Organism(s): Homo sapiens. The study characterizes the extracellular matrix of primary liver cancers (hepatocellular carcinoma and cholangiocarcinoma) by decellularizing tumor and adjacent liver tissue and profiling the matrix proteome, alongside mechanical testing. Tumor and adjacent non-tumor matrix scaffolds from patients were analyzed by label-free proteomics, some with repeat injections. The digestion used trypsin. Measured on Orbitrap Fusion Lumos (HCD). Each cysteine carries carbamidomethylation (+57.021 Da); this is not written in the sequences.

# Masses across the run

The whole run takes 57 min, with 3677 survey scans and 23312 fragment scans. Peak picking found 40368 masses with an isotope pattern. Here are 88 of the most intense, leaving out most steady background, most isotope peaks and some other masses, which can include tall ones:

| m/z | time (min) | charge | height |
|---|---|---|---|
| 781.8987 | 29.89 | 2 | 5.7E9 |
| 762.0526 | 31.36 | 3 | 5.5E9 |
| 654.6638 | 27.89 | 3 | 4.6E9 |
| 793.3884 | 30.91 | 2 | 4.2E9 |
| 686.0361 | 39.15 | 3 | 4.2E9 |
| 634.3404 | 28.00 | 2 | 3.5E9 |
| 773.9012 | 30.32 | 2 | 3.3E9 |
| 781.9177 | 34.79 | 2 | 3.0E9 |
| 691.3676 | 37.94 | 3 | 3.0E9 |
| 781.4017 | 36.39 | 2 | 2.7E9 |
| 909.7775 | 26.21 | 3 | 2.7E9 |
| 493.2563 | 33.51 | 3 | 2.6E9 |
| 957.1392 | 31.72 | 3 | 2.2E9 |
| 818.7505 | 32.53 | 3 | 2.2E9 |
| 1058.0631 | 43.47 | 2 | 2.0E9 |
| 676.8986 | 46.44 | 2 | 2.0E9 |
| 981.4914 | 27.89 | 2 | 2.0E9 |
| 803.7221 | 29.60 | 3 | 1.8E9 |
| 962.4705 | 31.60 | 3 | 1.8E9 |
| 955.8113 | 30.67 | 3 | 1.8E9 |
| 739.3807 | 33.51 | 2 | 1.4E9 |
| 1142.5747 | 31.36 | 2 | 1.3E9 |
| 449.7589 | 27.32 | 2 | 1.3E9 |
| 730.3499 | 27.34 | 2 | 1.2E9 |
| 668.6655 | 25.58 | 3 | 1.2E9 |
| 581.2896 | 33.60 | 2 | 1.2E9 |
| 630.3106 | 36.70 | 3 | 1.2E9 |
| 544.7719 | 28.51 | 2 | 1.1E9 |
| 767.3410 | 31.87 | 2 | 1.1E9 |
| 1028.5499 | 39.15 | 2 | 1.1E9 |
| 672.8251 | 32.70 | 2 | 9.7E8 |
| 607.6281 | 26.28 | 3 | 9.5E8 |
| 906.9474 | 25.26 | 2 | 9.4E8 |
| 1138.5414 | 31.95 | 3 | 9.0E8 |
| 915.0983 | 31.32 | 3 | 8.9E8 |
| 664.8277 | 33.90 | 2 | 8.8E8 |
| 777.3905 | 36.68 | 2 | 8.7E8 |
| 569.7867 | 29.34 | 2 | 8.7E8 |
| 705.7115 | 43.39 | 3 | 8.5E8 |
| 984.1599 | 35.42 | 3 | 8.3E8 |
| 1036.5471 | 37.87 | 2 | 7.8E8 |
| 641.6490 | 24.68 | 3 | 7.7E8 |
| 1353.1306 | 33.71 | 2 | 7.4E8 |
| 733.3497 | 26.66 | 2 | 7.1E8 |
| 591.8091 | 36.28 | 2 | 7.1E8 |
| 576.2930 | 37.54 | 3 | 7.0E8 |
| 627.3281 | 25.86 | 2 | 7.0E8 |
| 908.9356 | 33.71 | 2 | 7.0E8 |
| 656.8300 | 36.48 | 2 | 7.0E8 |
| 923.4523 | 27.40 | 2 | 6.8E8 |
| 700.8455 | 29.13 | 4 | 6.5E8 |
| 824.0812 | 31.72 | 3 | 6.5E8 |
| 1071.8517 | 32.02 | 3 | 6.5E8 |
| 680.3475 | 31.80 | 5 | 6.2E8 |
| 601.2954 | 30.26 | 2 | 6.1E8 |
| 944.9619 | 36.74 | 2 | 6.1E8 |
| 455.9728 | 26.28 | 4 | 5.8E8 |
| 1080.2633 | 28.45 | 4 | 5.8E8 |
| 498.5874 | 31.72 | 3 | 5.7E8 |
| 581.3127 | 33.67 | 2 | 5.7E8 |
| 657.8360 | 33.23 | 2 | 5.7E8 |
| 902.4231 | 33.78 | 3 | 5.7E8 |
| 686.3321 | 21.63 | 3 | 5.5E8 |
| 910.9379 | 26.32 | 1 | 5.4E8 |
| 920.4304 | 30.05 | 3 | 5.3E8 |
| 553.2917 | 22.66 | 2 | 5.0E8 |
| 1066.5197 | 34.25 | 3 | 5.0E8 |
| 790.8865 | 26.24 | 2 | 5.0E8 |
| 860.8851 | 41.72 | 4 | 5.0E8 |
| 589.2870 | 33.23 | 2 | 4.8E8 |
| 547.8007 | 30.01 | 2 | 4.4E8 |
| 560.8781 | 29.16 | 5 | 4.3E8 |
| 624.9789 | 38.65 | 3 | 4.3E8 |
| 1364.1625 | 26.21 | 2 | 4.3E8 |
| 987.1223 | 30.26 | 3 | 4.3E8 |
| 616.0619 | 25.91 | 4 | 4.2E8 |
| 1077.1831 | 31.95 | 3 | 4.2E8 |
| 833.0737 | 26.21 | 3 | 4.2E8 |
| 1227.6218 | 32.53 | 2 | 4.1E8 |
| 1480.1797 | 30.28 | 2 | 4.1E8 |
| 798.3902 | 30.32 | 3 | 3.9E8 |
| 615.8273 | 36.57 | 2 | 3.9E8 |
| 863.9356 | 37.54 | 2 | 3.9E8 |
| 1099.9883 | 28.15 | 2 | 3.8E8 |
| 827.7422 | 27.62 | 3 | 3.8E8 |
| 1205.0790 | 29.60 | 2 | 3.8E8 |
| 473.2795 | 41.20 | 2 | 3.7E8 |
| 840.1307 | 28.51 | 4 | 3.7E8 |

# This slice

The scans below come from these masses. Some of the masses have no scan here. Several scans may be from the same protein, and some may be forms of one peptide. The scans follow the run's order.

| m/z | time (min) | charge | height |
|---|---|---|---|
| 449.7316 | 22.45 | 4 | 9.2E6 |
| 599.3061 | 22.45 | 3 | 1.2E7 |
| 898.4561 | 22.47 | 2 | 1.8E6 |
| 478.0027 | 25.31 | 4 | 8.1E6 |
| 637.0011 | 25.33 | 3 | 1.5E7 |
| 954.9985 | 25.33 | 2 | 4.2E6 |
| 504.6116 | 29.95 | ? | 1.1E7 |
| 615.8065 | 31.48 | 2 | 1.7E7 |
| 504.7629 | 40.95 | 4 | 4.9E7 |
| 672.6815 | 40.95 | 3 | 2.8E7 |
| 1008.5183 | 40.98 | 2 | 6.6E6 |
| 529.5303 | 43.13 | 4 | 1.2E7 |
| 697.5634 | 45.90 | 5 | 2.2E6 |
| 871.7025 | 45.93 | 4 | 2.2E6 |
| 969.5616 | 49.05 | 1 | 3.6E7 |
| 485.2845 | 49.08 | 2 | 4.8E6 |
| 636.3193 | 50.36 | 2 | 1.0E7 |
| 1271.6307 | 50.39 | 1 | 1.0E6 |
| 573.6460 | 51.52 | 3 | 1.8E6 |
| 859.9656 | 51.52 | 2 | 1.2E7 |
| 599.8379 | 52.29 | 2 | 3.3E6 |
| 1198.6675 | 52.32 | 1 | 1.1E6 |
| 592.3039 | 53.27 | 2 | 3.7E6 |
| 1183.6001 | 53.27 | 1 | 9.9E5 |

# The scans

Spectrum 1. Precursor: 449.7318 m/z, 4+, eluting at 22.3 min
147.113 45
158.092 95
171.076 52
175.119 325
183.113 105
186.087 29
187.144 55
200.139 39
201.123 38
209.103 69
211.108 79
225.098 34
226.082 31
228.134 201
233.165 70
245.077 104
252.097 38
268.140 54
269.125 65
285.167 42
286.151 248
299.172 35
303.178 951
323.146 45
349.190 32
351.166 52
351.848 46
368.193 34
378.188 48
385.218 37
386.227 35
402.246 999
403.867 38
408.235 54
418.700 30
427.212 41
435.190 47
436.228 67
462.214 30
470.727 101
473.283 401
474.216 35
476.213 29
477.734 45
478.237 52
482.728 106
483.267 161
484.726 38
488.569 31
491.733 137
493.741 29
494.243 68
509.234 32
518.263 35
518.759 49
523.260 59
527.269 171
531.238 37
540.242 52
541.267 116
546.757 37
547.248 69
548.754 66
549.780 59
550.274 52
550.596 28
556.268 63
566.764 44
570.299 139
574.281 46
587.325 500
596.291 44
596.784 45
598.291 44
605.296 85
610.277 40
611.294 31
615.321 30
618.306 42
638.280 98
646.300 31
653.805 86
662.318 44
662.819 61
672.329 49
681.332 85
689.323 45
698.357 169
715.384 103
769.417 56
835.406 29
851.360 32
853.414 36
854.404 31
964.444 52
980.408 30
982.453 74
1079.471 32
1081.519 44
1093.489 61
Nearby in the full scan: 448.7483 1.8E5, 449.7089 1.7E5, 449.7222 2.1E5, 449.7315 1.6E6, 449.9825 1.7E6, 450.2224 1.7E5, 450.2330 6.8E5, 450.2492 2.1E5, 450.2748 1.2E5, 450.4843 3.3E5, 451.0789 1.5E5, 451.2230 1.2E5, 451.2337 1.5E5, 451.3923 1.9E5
Assignments:
175.12	y(1)
303.18	y(2)
402.25	y(3)
473.28	y(4)
587.33	y(5)
715.38	y(6)
228.13	b(2)
299.17	b(3)
436.23	b(4)
523.26	b(5)
853.41	b(8)
427.21	b(8) 2+
982.45	b(9)
491.73	b(9) 2+
1081.52	b(10)
541.27	b(10) 2+
605.30	b(11) 2+
403.87	b(11) 3+
662.32	b(12) 2+
158.09	y(1)-NH3
285.17	y(2)-H2O
286.15	y(2)-NH3
385.22	y(3)-NH3
570.30	y(5)-NH3
698.36	y(6)-NH3
672.33	y(12)-NH3 2+
211.11	b(2)-NH3
835.41	b(8)-H2O
418.70	b(8)-NH3 2+
964.44	b(9)-H2O
482.73	b(9)-H2O 2+
596.29	b(11)-H2O 2+
596.78	b(11)-NH3 2+
653.81	b(12)-NH3 2+
689.32	b(13)-NH3 2+
200.14	a(2)
408.24	a(4)
186.09	int. NA
209.10	int. AH
225.10	int. HS
245.08	int. DE
323.15	int. NAH
662.82	b(12) 2+ isotope
Proposed sequence: LNAHSSKDEVQNAVQR
P(correct): 99%

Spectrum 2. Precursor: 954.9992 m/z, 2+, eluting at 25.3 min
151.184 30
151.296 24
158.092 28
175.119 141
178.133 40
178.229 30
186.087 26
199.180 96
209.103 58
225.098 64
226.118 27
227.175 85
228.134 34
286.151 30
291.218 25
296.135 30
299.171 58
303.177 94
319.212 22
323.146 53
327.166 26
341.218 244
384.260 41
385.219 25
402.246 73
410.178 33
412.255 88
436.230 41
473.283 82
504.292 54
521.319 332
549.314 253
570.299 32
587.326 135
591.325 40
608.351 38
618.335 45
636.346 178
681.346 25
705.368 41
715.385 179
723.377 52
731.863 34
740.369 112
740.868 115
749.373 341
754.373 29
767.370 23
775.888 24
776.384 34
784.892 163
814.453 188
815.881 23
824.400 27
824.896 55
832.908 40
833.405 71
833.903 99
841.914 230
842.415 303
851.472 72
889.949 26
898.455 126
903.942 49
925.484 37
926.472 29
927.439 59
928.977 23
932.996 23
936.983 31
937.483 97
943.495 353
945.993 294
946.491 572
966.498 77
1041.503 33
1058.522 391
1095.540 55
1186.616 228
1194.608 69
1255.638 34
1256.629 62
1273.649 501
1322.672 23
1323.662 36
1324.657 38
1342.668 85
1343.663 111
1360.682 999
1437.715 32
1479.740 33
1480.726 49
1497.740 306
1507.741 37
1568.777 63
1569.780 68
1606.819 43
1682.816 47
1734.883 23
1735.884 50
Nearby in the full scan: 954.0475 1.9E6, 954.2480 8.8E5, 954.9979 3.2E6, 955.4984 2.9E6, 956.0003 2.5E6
Against scan 1, the neutral mass is about 113.09 Da heavier. Recurring here: scan 1's y(1), y(2), y(3), y(4), y(5) and y(6). Shifted by that mass: scan 1's b(2) to 341.22 (b(3) here), b(3) to 412.26 (b(4) here), b(4) to 549.31 (b(5) here), b(5) to 636.35 (b(6) here), b(8) to 966.50 (b(9) here).
Assignments:
175.12	y(1)
303.18	y(2)
402.25	y(3)
473.28	y(4)
587.33	y(5)
715.39	y(6)
814.45	y(7)
943.50	y(8)
1058.52	y(9)
1186.62	y(10)
1273.65	y(11)
1360.68	y(12)
1497.74	y(13)
749.37	y(13) 2+
1568.78	y(14)
784.89	y(14) 2+
1682.82	y(15)
841.91	y(15) 2+
898.46	y(16) 2+
227.18	b(2)
341.22	b(3)
412.26	b(4)
549.31	b(5)
636.35	b(6)
723.38	b(7)
851.47	b(8)
966.50	b(9)
1095.54	b(10)
1194.61	b(11)
1322.67	b(12)
1507.74	b(14)
754.37	b(14) 2+
1606.82	b(15)
1734.88	b(16)
158.09	y(1)-NH3
286.15	y(2)-NH3
385.22	y(3)-NH3
570.30	y(5)-NH3
925.48	y(8)-H2O
926.47	y(8)-NH3
1041.50	y(9)-NH3
1255.64	y(11)-H2O
1256.63	y(11)-NH3
1342.67	y(12)-H2O
1343.66	y(12)-NH3
1479.74	y(13)-H2O
1480.73	y(13)-NH3
740.37	y(13)-H2O 2+
775.89	y(14)-H2O 2+
776.38	y(14)-NH3 2+
832.91	y(15)-H2O 2+
833.41	y(15)-NH3 2+
889.95	y(16)-NH3 2+
618.34	b(6)-H2O
705.37	b(7)-H2O
199.18	a(2)
384.26	a(4)
521.32	a(5)
608.35	a(6)
945.99	prec-H2O 2+
946.49	prec-NH3 2+
186.09	int. NA
209.10	int. AH
225.10	int. HS
228.13	int. LN
296.14	int. AHS
299.17	int. LNA
323.15	int. NAH
410.18	int. NAHS
436.23	int. LNAH
740.87	y(13)-H2O 2+ isotope
833.90	y(15)-NH3 2+ isotope
842.42	y(15) 2+ isotope
1569.78	y(14) isotope
Proposed sequence: LLNAHSSKDEVQNAVQR
P(correct): 99%

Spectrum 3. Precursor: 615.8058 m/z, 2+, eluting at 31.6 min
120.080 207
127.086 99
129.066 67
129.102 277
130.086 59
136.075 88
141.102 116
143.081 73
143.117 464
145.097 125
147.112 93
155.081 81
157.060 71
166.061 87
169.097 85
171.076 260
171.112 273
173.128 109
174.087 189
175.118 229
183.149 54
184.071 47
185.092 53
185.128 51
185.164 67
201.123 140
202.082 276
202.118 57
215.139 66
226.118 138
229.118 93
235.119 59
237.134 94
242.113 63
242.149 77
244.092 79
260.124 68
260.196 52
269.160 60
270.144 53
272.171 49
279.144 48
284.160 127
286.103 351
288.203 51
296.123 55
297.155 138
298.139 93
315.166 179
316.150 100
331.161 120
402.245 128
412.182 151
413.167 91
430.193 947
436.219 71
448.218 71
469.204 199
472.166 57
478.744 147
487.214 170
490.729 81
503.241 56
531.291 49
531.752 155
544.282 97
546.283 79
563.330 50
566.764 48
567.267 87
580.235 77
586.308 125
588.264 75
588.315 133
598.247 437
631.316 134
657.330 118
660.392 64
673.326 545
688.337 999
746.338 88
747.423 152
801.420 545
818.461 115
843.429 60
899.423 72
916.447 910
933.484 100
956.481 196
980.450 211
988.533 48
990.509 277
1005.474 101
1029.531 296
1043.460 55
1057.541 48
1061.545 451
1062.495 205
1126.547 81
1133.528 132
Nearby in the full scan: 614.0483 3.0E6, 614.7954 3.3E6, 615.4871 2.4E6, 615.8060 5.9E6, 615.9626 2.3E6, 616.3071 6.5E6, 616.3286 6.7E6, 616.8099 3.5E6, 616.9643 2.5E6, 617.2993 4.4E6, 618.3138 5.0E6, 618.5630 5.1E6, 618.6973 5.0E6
Assignments:
175.12	y(1)
288.20	y(2)
402.25	y(3)
631.32	y(5)
688.34	y(6)
801.42	y(7)
916.45	y(8)
1029.53	y(9)
202.08	b(2)
315.17	b(3)
430.19	b(4)
899.42	y(8)-NH3
184.07	b(2)-H2O
297.16	b(3)-H2O
298.14	b(3)-NH3
412.18	b(4)-H2O
413.17	b(4)-NH3
174.09	a(2)
316.15	int. SLD
Proposed sequence: NSLDIGNDNIR
P(correct): 99%

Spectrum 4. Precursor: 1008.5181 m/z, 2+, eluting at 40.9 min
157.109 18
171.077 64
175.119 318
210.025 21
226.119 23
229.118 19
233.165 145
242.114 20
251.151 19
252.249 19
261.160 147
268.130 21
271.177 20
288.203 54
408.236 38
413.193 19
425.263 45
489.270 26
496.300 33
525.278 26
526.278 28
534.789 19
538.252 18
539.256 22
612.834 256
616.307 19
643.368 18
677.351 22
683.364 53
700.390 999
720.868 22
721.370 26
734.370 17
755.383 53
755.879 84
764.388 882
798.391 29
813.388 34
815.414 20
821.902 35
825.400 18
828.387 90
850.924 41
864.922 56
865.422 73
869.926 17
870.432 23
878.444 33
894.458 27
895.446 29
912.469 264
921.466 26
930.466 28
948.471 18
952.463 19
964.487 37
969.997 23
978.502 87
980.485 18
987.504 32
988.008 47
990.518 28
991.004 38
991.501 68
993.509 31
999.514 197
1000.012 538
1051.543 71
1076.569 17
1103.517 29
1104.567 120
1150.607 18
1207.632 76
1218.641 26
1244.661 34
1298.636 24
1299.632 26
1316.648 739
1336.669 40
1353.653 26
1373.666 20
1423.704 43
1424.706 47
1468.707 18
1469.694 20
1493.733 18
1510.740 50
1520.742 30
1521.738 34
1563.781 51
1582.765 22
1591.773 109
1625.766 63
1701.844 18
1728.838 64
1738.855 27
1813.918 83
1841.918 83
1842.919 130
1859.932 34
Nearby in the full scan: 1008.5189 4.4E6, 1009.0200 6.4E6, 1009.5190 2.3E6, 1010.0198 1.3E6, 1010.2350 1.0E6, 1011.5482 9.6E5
Assignments:
175.12	y(1)
288.20	y(2)
425.26	y(3)
496.30	y(4)
643.37	y(5)
700.39	y(6)
815.41	y(7)
912.47	y(8)
534.79	y(9) 2+
612.83	y(11) 2+
677.35	y(12) 2+
720.87	y(13) 2+
764.39	y(14) 2+
821.90	y(15) 2+
878.44	y(16) 2+
261.16	b(2)
489.27	b(4)
948.47	b(9)
1104.57	b(10)
1316.65	b(12)
1373.67	b(13)
1520.74	b(14)
1591.77	b(15)
1728.84	b(16)
864.92	b(16) 2+
1841.92	b(17)
921.47	b(17) 2+
157.11	y(1)-H2O
271.18	y(2)-NH3
408.24	y(3)-NH3
683.36	y(6)-NH3
798.39	y(7)-NH3
894.46	y(8)-H2O
895.45	y(8)-NH3
1051.54	y(9)-NH3
526.28	y(9)-NH3 2+
1150.61	y(10)-NH3
1207.63	y(11)-NH3
1336.67	y(12)-NH3
1423.70	y(13)-NH3
1510.74	y(14)-NH3
755.38	y(14)-H2O 2+
755.88	y(14)-NH3 2+
1625.77	y(15)-NH3
813.39	y(15)-NH3 2+
1738.86	y(16)-NH3
869.93	y(16)-NH3 2+
930.47	b(9)-H2O
1298.64	b(12)-H2O
1299.63	b(12)-NH3
233.17	a(2)
1076.57	a(10)
1563.78	a(15)
1813.92	a(17)
999.51	prec-H2O 2+
1000.01	prec-NH3 2+
229.12	int. ID
251.15	int. HI
413.19	int. GFAH
721.37	y(13) 2+ isotope
865.42	b(16) 2+ isotope
870.43	y(16)-NH3 2+ isotope
1424.71	y(13)-NH3 isotope
1521.74	b(14) isotope
1842.92	b(17) isotope
Proposed sequence: FLIDSSEGVRPDGFAHIR
P(correct): 99%

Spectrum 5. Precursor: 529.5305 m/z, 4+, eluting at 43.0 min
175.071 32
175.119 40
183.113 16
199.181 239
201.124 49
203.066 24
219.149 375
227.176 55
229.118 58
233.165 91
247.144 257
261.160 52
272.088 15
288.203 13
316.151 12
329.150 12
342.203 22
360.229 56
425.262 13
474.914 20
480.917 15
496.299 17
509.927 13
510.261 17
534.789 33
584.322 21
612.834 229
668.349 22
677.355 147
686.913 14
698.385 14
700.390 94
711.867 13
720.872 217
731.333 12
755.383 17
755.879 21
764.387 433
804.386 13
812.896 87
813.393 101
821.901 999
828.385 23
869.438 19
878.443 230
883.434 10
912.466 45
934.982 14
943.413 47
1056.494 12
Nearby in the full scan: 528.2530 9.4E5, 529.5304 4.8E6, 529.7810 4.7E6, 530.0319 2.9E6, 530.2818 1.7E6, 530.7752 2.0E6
Against scan 4, the neutral mass is about 99.07 Da heavier. Recurring here: scan 4's y(8), y(9) 2+, y(11) 2+, y(12) 2+, y(13) 2+, y(14) 2+, y(15) 2+ and y(16) 2+. Moved by the same mass: scan 4's b(2) to 360.23 (b(3) here).
Assignments:
175.12	y(1)
288.20	y(2)
425.26	y(3)
496.30	y(4)
700.39	y(6)
912.47	y(8)
534.79	y(9) 2+
584.32	y(10) 2+
612.83	y(11) 2+
677.36	y(12) 2+
720.87	y(13) 2+
480.92	y(13) 3+
764.39	y(14) 2+
509.93	y(14) 3+
821.90	y(15) 2+
878.44	y(16) 2+
934.98	y(17) 2+
247.14	b(2)
360.23	b(3)
668.35	y(12)-H2O 2+
711.87	y(13)-H2O 2+
755.38	y(14)-H2O 2+
755.88	y(14)-NH3 2+
812.90	y(15)-H2O 2+
813.39	y(15)-NH3 2+
869.44	y(16)-H2O 2+
219.15	a(2)
175.07	int. SS
199.18	int. LI-CO
201.12	int. ID-CO
203.07	int. DS
227.18	int. LI
229.12	int. ID
233.17	int. FL-CO
261.16	int. FL
316.15	int. IDS
342.20	int. LID
510.26	y(14) 3+ isotope
Proposed sequence: VFLIDSSEGVRPDGFAHIR
P(correct): 99%

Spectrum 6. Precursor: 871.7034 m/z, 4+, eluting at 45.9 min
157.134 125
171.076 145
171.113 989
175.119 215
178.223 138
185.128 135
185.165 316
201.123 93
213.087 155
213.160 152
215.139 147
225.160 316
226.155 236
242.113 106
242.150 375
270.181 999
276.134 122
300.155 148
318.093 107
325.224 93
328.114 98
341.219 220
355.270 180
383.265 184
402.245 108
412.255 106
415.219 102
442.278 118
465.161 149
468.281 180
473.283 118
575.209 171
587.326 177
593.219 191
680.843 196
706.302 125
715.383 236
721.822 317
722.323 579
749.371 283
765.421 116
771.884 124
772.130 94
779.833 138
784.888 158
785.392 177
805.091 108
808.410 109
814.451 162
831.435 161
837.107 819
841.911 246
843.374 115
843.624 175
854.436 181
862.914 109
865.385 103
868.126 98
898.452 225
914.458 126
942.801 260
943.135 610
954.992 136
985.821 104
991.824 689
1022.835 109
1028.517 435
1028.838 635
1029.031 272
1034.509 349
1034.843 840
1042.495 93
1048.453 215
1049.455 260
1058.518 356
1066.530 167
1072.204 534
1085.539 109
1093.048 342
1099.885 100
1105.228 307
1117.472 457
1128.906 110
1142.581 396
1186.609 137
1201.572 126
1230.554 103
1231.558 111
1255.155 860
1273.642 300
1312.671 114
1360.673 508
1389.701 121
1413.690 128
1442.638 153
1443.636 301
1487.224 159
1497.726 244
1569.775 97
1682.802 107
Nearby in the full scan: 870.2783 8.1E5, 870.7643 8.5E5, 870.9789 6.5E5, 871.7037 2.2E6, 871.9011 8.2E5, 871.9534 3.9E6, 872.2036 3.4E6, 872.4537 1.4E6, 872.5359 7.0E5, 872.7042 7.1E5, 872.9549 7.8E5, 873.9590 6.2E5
Against scan 2, this peptide measures about 1574.80 Da heavier. Recurring here: scan 2's y(11), y(12), y(13), y(13) 2+, y(14) 2+, y(15), y(15) 2+ and y(16) 2+.
Assignments:
175.12	y(1)
402.25	y(3)
473.28	y(4)
587.33	y(5)
715.38	y(6)
814.45	y(7)
1058.52	y(9)
1186.61	y(10)
1273.64	y(11)
1360.67	y(12)
680.84	y(12) 2+
1497.73	y(13)
749.37	y(13) 2+
784.89	y(14) 2+
1682.80	y(15)
841.91	y(15) 2+
898.45	y(16) 2+
954.99	y(17) 2+
1028.52	y(18) 2+
1093.05	y(19) 2+
1142.58	y(20) 2+
1255.16	y(22) 2+
837.11	y(22) 3+
1312.67	y(23) 2+
1413.69	y(25) 2+
942.80	y(25) 3+
1487.22	y(26) 2+
991.82	y(26) 3+
1034.51	y(27) 3+
1072.20	y(28) 3+
1105.23	y(29) 3+
1128.91	y(30) 3+
171.11	b(2)
270.18	b(3)
383.27	b(4)
355.27	a(4)
185.17	int. VI-CO
213.09	int. DP
213.16	int. VI
226.16	int. PK
242.15	int. IQ
276.13	int. QF
318.09	int. SDD
325.22	int. PKV
328.11	int. DDP
341.22	int. VIQ
412.26	int. AVIQ
465.16	int. FSDD
785.39	y(14) 2+ isotope
943.14	y(25) 3+ isotope
1034.84	y(27) 3+ isotope
Proposed sequence: VAVIQFSDDPKVEFLLNAHSSKDEVQNAVQR
P(correct): 99%

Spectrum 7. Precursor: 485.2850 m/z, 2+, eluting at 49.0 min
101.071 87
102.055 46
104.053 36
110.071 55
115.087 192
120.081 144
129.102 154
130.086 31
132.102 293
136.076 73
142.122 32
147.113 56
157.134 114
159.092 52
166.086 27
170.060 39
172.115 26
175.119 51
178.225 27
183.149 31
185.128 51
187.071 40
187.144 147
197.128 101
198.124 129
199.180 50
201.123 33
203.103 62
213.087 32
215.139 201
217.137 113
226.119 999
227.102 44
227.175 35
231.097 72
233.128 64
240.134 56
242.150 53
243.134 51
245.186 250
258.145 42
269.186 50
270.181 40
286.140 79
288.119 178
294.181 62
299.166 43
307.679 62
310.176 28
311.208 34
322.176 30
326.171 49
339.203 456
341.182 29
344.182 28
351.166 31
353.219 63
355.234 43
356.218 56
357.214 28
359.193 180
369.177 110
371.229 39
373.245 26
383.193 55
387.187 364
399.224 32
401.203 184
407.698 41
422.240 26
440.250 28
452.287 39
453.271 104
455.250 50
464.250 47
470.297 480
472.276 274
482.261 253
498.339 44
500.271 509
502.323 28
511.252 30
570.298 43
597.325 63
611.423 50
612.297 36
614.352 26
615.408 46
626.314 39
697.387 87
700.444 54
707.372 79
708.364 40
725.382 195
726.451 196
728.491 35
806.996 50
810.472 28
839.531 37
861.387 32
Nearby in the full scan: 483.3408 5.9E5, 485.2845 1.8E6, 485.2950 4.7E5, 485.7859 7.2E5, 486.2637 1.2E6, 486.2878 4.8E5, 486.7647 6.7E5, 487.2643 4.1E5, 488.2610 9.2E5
Assignments:
132.10	y(1)
245.19	y(2)
373.25	y(3)
470.30	y(4)
215.14	b(2)
344.18	b(3)
401.20	b(4)
500.27	b(5)
597.33	b(6)
725.38	b(7)
227.18	y(2)-H2O
355.23	y(3)-H2O
356.22	y(3)-NH3
452.29	y(4)-H2O
453.27	y(4)-NH3
197.13	b(2)-H2O
326.17	b(3)-H2O
383.19	b(4)-H2O
482.26	b(5)-H2O
707.37	b(7)-H2O
187.14	a(2)
472.28	a(5)
697.39	a(7)
286.14	int. EGV
288.12	int. TEG
339.20	int. PQL
387.19	int. TEGV
101.07	imm(Q)
102.06	imm(E)
Proposed sequence: ITEGVPQLL
P(correct): 99%

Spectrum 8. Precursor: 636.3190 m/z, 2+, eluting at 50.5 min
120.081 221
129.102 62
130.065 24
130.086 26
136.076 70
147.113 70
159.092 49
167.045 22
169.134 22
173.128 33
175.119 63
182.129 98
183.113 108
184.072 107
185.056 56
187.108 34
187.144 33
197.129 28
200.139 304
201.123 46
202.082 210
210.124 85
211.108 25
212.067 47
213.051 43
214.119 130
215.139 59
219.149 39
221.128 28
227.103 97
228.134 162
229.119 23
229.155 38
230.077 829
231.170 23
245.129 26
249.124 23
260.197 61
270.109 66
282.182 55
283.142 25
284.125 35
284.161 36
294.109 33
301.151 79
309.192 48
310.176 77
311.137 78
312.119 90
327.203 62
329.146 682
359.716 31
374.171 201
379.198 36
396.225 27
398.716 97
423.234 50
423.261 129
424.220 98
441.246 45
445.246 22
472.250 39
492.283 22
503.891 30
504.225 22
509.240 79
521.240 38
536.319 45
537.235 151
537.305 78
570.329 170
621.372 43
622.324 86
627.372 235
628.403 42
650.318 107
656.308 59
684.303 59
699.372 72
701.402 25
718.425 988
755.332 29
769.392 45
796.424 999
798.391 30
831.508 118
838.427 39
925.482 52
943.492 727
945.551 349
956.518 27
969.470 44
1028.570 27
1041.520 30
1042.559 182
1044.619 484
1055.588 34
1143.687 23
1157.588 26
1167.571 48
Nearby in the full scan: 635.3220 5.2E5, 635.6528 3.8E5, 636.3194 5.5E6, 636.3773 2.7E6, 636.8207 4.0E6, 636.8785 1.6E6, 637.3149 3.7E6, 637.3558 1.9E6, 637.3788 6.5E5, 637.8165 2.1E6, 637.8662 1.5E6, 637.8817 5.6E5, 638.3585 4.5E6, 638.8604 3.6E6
Assignments:
147.11	y(1)
260.20	y(2)
423.26	y(3)
570.33	y(4)
699.37	y(5)
796.42	y(6)
398.72	y(6) 2+
943.49	y(7)
472.25	y(7) 2+
1042.56	y(8)
1157.59	y(9)
230.08	b(2)
329.15	b(3)
129.10	y(1)-H2O
130.09	y(1)-NH3
925.48	y(7)-H2O
212.07	b(2)-H2O
213.05	b(2)-NH3
311.14	b(3)-H2O
312.12	b(3)-NH3
684.30	b(6)-H2O
202.08	a(2)
301.15	a(3)
227.10	int. PE
245.13	int. FP
374.17	int. FPE
424.22	int. FYL
521.24	int. FPEF
537.24	int. PEFY
650.32	int. PEFYL
120.08	imm(F)
136.08	imm(Y)
Proposed sequence: NDVFPEFYLK
P(correct): 99%

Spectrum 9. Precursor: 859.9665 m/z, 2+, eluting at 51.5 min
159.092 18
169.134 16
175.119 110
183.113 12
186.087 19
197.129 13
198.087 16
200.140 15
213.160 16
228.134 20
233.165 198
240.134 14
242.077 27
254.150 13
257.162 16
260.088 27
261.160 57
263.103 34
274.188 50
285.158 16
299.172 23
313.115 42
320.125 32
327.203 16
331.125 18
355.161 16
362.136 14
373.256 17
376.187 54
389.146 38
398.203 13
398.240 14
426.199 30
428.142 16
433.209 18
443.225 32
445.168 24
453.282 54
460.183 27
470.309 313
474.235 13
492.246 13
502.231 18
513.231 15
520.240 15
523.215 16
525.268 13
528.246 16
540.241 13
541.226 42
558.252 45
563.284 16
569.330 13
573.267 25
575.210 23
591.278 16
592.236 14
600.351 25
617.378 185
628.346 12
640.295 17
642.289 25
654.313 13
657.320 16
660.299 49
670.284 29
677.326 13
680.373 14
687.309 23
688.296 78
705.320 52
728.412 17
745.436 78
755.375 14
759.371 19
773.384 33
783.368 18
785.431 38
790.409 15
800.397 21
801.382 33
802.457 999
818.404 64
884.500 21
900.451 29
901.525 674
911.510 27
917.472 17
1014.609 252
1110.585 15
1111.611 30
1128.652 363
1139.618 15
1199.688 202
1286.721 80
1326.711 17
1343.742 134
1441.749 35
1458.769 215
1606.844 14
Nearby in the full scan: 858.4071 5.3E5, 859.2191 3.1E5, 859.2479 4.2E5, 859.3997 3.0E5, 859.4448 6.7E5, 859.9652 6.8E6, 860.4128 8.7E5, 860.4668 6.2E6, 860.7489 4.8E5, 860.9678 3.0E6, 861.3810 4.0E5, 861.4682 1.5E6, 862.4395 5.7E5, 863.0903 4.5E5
Assignments:
175.12	y(1)
274.19	y(2)
373.26	y(3)
470.31	y(4)
617.38	y(5)
745.44	y(6)
802.46	y(7)
901.53	y(8)
1014.61	y(9)
1128.65	y(10)
1199.69	y(11)
600.35	y(11) 2+
1286.72	y(12)
1343.74	y(13)
1458.77	y(14)
261.16	b(2)
376.19	b(3)
433.21	b(4)
520.24	b(5)
591.28	b(6)
705.32	b(7)
818.40	b(8)
917.47	b(9)
257.16	y(2)-NH3
453.28	y(4)-NH3
728.41	y(6)-NH3
785.43	y(7)-NH3
884.50	y(8)-NH3
1326.71	y(13)-NH3
1441.75	y(14)-NH3
502.23	b(5)-H2O
573.27	b(6)-H2O
687.31	b(7)-H2O
688.30	b(7)-NH3
800.40	b(8)-H2O
801.38	b(8)-NH3
900.45	b(9)-NH3
233.17	a(2)
492.25	a(5)
563.28	a(6)
677.33	a(7)
790.41	a(8)
169.13	int. PV-CO
186.09	int. AN
197.13	int. PV
200.14	int. NL-CO
213.16	int. LV
228.13	int. NL
242.08	int. DGS-H2O
260.09	int. DGS
263.10	int. FD
285.16	int. VGQ
299.17	int. ANL
320.13	int. FDG
327.20	int. NLV
331.13	int. DGSA
398.24	int. ANLV
Proposed sequence: LFDGSANLVGQFPVVR
P(correct): 99%

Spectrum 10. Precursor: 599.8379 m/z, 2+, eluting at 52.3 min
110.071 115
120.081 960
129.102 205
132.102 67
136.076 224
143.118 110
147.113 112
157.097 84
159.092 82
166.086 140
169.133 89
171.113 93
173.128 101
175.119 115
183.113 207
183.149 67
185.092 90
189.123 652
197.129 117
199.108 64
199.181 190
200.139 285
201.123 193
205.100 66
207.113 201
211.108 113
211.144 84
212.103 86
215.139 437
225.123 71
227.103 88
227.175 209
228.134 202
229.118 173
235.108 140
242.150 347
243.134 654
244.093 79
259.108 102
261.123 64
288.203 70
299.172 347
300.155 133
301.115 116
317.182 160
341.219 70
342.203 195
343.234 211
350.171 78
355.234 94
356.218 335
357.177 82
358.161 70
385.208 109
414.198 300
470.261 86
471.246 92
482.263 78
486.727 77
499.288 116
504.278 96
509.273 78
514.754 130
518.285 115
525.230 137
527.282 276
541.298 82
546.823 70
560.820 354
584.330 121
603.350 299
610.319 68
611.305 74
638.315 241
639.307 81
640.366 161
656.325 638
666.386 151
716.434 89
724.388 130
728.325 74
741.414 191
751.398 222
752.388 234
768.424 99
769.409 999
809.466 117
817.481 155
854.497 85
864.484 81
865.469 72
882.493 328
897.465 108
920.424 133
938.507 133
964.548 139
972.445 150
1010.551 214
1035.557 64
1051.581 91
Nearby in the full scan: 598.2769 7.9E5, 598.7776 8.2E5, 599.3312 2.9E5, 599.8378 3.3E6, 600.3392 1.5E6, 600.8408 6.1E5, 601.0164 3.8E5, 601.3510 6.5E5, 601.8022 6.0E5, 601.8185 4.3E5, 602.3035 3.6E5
Assignments:
189.12	y(2)
317.18	y(3)
243.13	b(2)
356.22	b(3)
541.30	b(5)
656.33	b(6)
769.41	b(7)
882.49	b(8)
1010.55	b(9)
171.11	y(2)-H2O
299.17	y(3)-H2O
300.16	y(3)-NH3
640.37	y(6)-H2O
768.42	y(7)-H2O
225.12	b(2)-H2O
638.32	b(6)-H2O
751.40	b(7)-H2O
752.39	b(7)-NH3
864.48	b(8)-H2O
865.47	b(8)-NH3
215.14	a(2)
741.41	a(7)
854.50	a(8)
301.12	int. GQD
341.22	int. IQV
342.20	int. DLI
355.23	int. LIQ
357.18	int. QDL
414.20	int. IGQD
470.26	int. QDLI
Proposed sequence: LEIGQDLIQVA
P(correct): 99%

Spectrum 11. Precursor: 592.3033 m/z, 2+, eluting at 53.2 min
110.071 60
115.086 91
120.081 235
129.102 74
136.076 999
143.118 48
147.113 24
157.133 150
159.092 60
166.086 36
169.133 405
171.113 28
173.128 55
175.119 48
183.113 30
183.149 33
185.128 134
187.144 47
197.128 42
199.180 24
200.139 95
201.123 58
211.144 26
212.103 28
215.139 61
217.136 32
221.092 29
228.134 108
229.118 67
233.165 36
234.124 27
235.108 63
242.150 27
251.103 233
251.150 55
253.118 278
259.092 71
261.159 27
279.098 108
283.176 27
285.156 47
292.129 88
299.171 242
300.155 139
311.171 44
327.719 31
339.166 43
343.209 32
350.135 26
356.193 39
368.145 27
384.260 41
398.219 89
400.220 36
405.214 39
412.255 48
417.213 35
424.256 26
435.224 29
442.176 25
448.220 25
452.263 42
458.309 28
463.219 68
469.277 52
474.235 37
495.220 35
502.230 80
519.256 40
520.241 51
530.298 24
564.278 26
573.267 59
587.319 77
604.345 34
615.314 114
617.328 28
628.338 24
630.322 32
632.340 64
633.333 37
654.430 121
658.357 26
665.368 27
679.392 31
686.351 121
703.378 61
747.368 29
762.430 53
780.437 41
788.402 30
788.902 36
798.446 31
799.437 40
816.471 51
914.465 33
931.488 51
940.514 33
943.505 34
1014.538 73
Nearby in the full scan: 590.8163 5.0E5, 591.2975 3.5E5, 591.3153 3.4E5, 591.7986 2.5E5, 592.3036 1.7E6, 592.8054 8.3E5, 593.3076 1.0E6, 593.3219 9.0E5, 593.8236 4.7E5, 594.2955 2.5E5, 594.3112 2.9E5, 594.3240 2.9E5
Assignments:
253.12	y(2)
368.15	y(3)
185.13	b(2)
299.17	b(3)
412.26	b(4)
469.28	b(5)
632.34	b(6)
703.38	b(7)
931.49	b(9)
235.11	y(2)-H2O
350.14	y(3)-H2O
463.22	y(4)-H2O
615.31	b(6)-NH3
686.35	b(7)-NH3
798.45	b(8)-H2O
799.44	b(8)-NH3
914.47	b(9)-NH3
157.13	a(2)
384.26	a(4)
604.35	a(6)
285.16	int. NLG
292.13	int. GYA
300.16	int. ALD
405.21	int. LGYA
448.22	int. NLGY
136.08	imm(Y)
Proposed sequence: ALNLGYALDYA
P(correct): 99%

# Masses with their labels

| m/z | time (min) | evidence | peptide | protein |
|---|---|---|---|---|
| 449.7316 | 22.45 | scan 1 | LNAHSSKDEVQNAVQR | COL6A3 |
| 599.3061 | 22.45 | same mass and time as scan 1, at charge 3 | LNAHSSKDEVQNAVQR | COL6A3 |
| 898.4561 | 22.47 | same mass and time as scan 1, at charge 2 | LNAHSSKDEVQNAVQR | COL6A3 |
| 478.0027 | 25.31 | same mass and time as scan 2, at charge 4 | LLNAHSSKDEVQNAVQR | COL6A3 |
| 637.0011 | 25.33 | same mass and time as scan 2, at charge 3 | LLNAHSSKDEVQNAVQR | COL6A3 |
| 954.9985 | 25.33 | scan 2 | LLNAHSSKDEVQNAVQR | COL6A3 |
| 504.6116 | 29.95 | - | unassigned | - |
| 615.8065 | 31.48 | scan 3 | NSLDIGNDNIR | COL6A3 |
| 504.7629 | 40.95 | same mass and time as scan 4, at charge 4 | FLIDSSEGVRPDGFAHIR | COL6A3 |
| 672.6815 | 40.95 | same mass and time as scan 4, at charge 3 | FLIDSSEGVRPDGFAHIR | COL6A3 |
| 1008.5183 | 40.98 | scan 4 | FLIDSSEGVRPDGFAHIR | COL6A3 |
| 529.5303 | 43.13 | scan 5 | VFLIDSSEGVRPDGFAHIR | COL6A3 |
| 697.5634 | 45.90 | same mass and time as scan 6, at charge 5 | VAVIQFSDDPKVEFLLNAHSSKDEVQNAVQR | COL6A3 |
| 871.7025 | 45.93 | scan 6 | VAVIQFSDDPKVEFLLNAHSSKDEVQNAVQR | COL6A3 |
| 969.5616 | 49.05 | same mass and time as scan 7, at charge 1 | ITEGVPQLL | COL6A3 |
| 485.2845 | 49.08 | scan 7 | ITEGVPQLL | COL6A3 |
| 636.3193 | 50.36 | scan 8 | NDVFPEFYLK | COL6A3 |
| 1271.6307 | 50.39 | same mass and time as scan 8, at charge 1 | NDVFPEFYLK | COL6A3 |
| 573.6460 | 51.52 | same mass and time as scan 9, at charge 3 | LFDGSANLVGQFPVVR | COL6A3 |
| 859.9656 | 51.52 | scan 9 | LFDGSANLVGQFPVVR | COL6A3 |
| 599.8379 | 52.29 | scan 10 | LEIGQDLIQVA | COL6A3 |
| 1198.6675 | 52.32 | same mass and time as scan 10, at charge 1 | LEIGQDLIQVA | COL6A3 |
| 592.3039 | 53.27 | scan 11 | ALNLGYALDYA | COL6A3 |
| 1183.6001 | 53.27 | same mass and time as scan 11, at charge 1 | ALNLGYALDYA | COL6A3 |

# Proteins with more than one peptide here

- Scans 1, 2, 3, 4, 5, 6, 7, 8, 9, 10 and 11: 11 peptides of Collagen alpha-3(VI) chain (COL6A3, P12111). These scans cover residues 475-485, 667-677, 841-856, 913-923, 1128-1136, 1271-1301, 1438-1456 and 1482-1491 of its 3177 residues.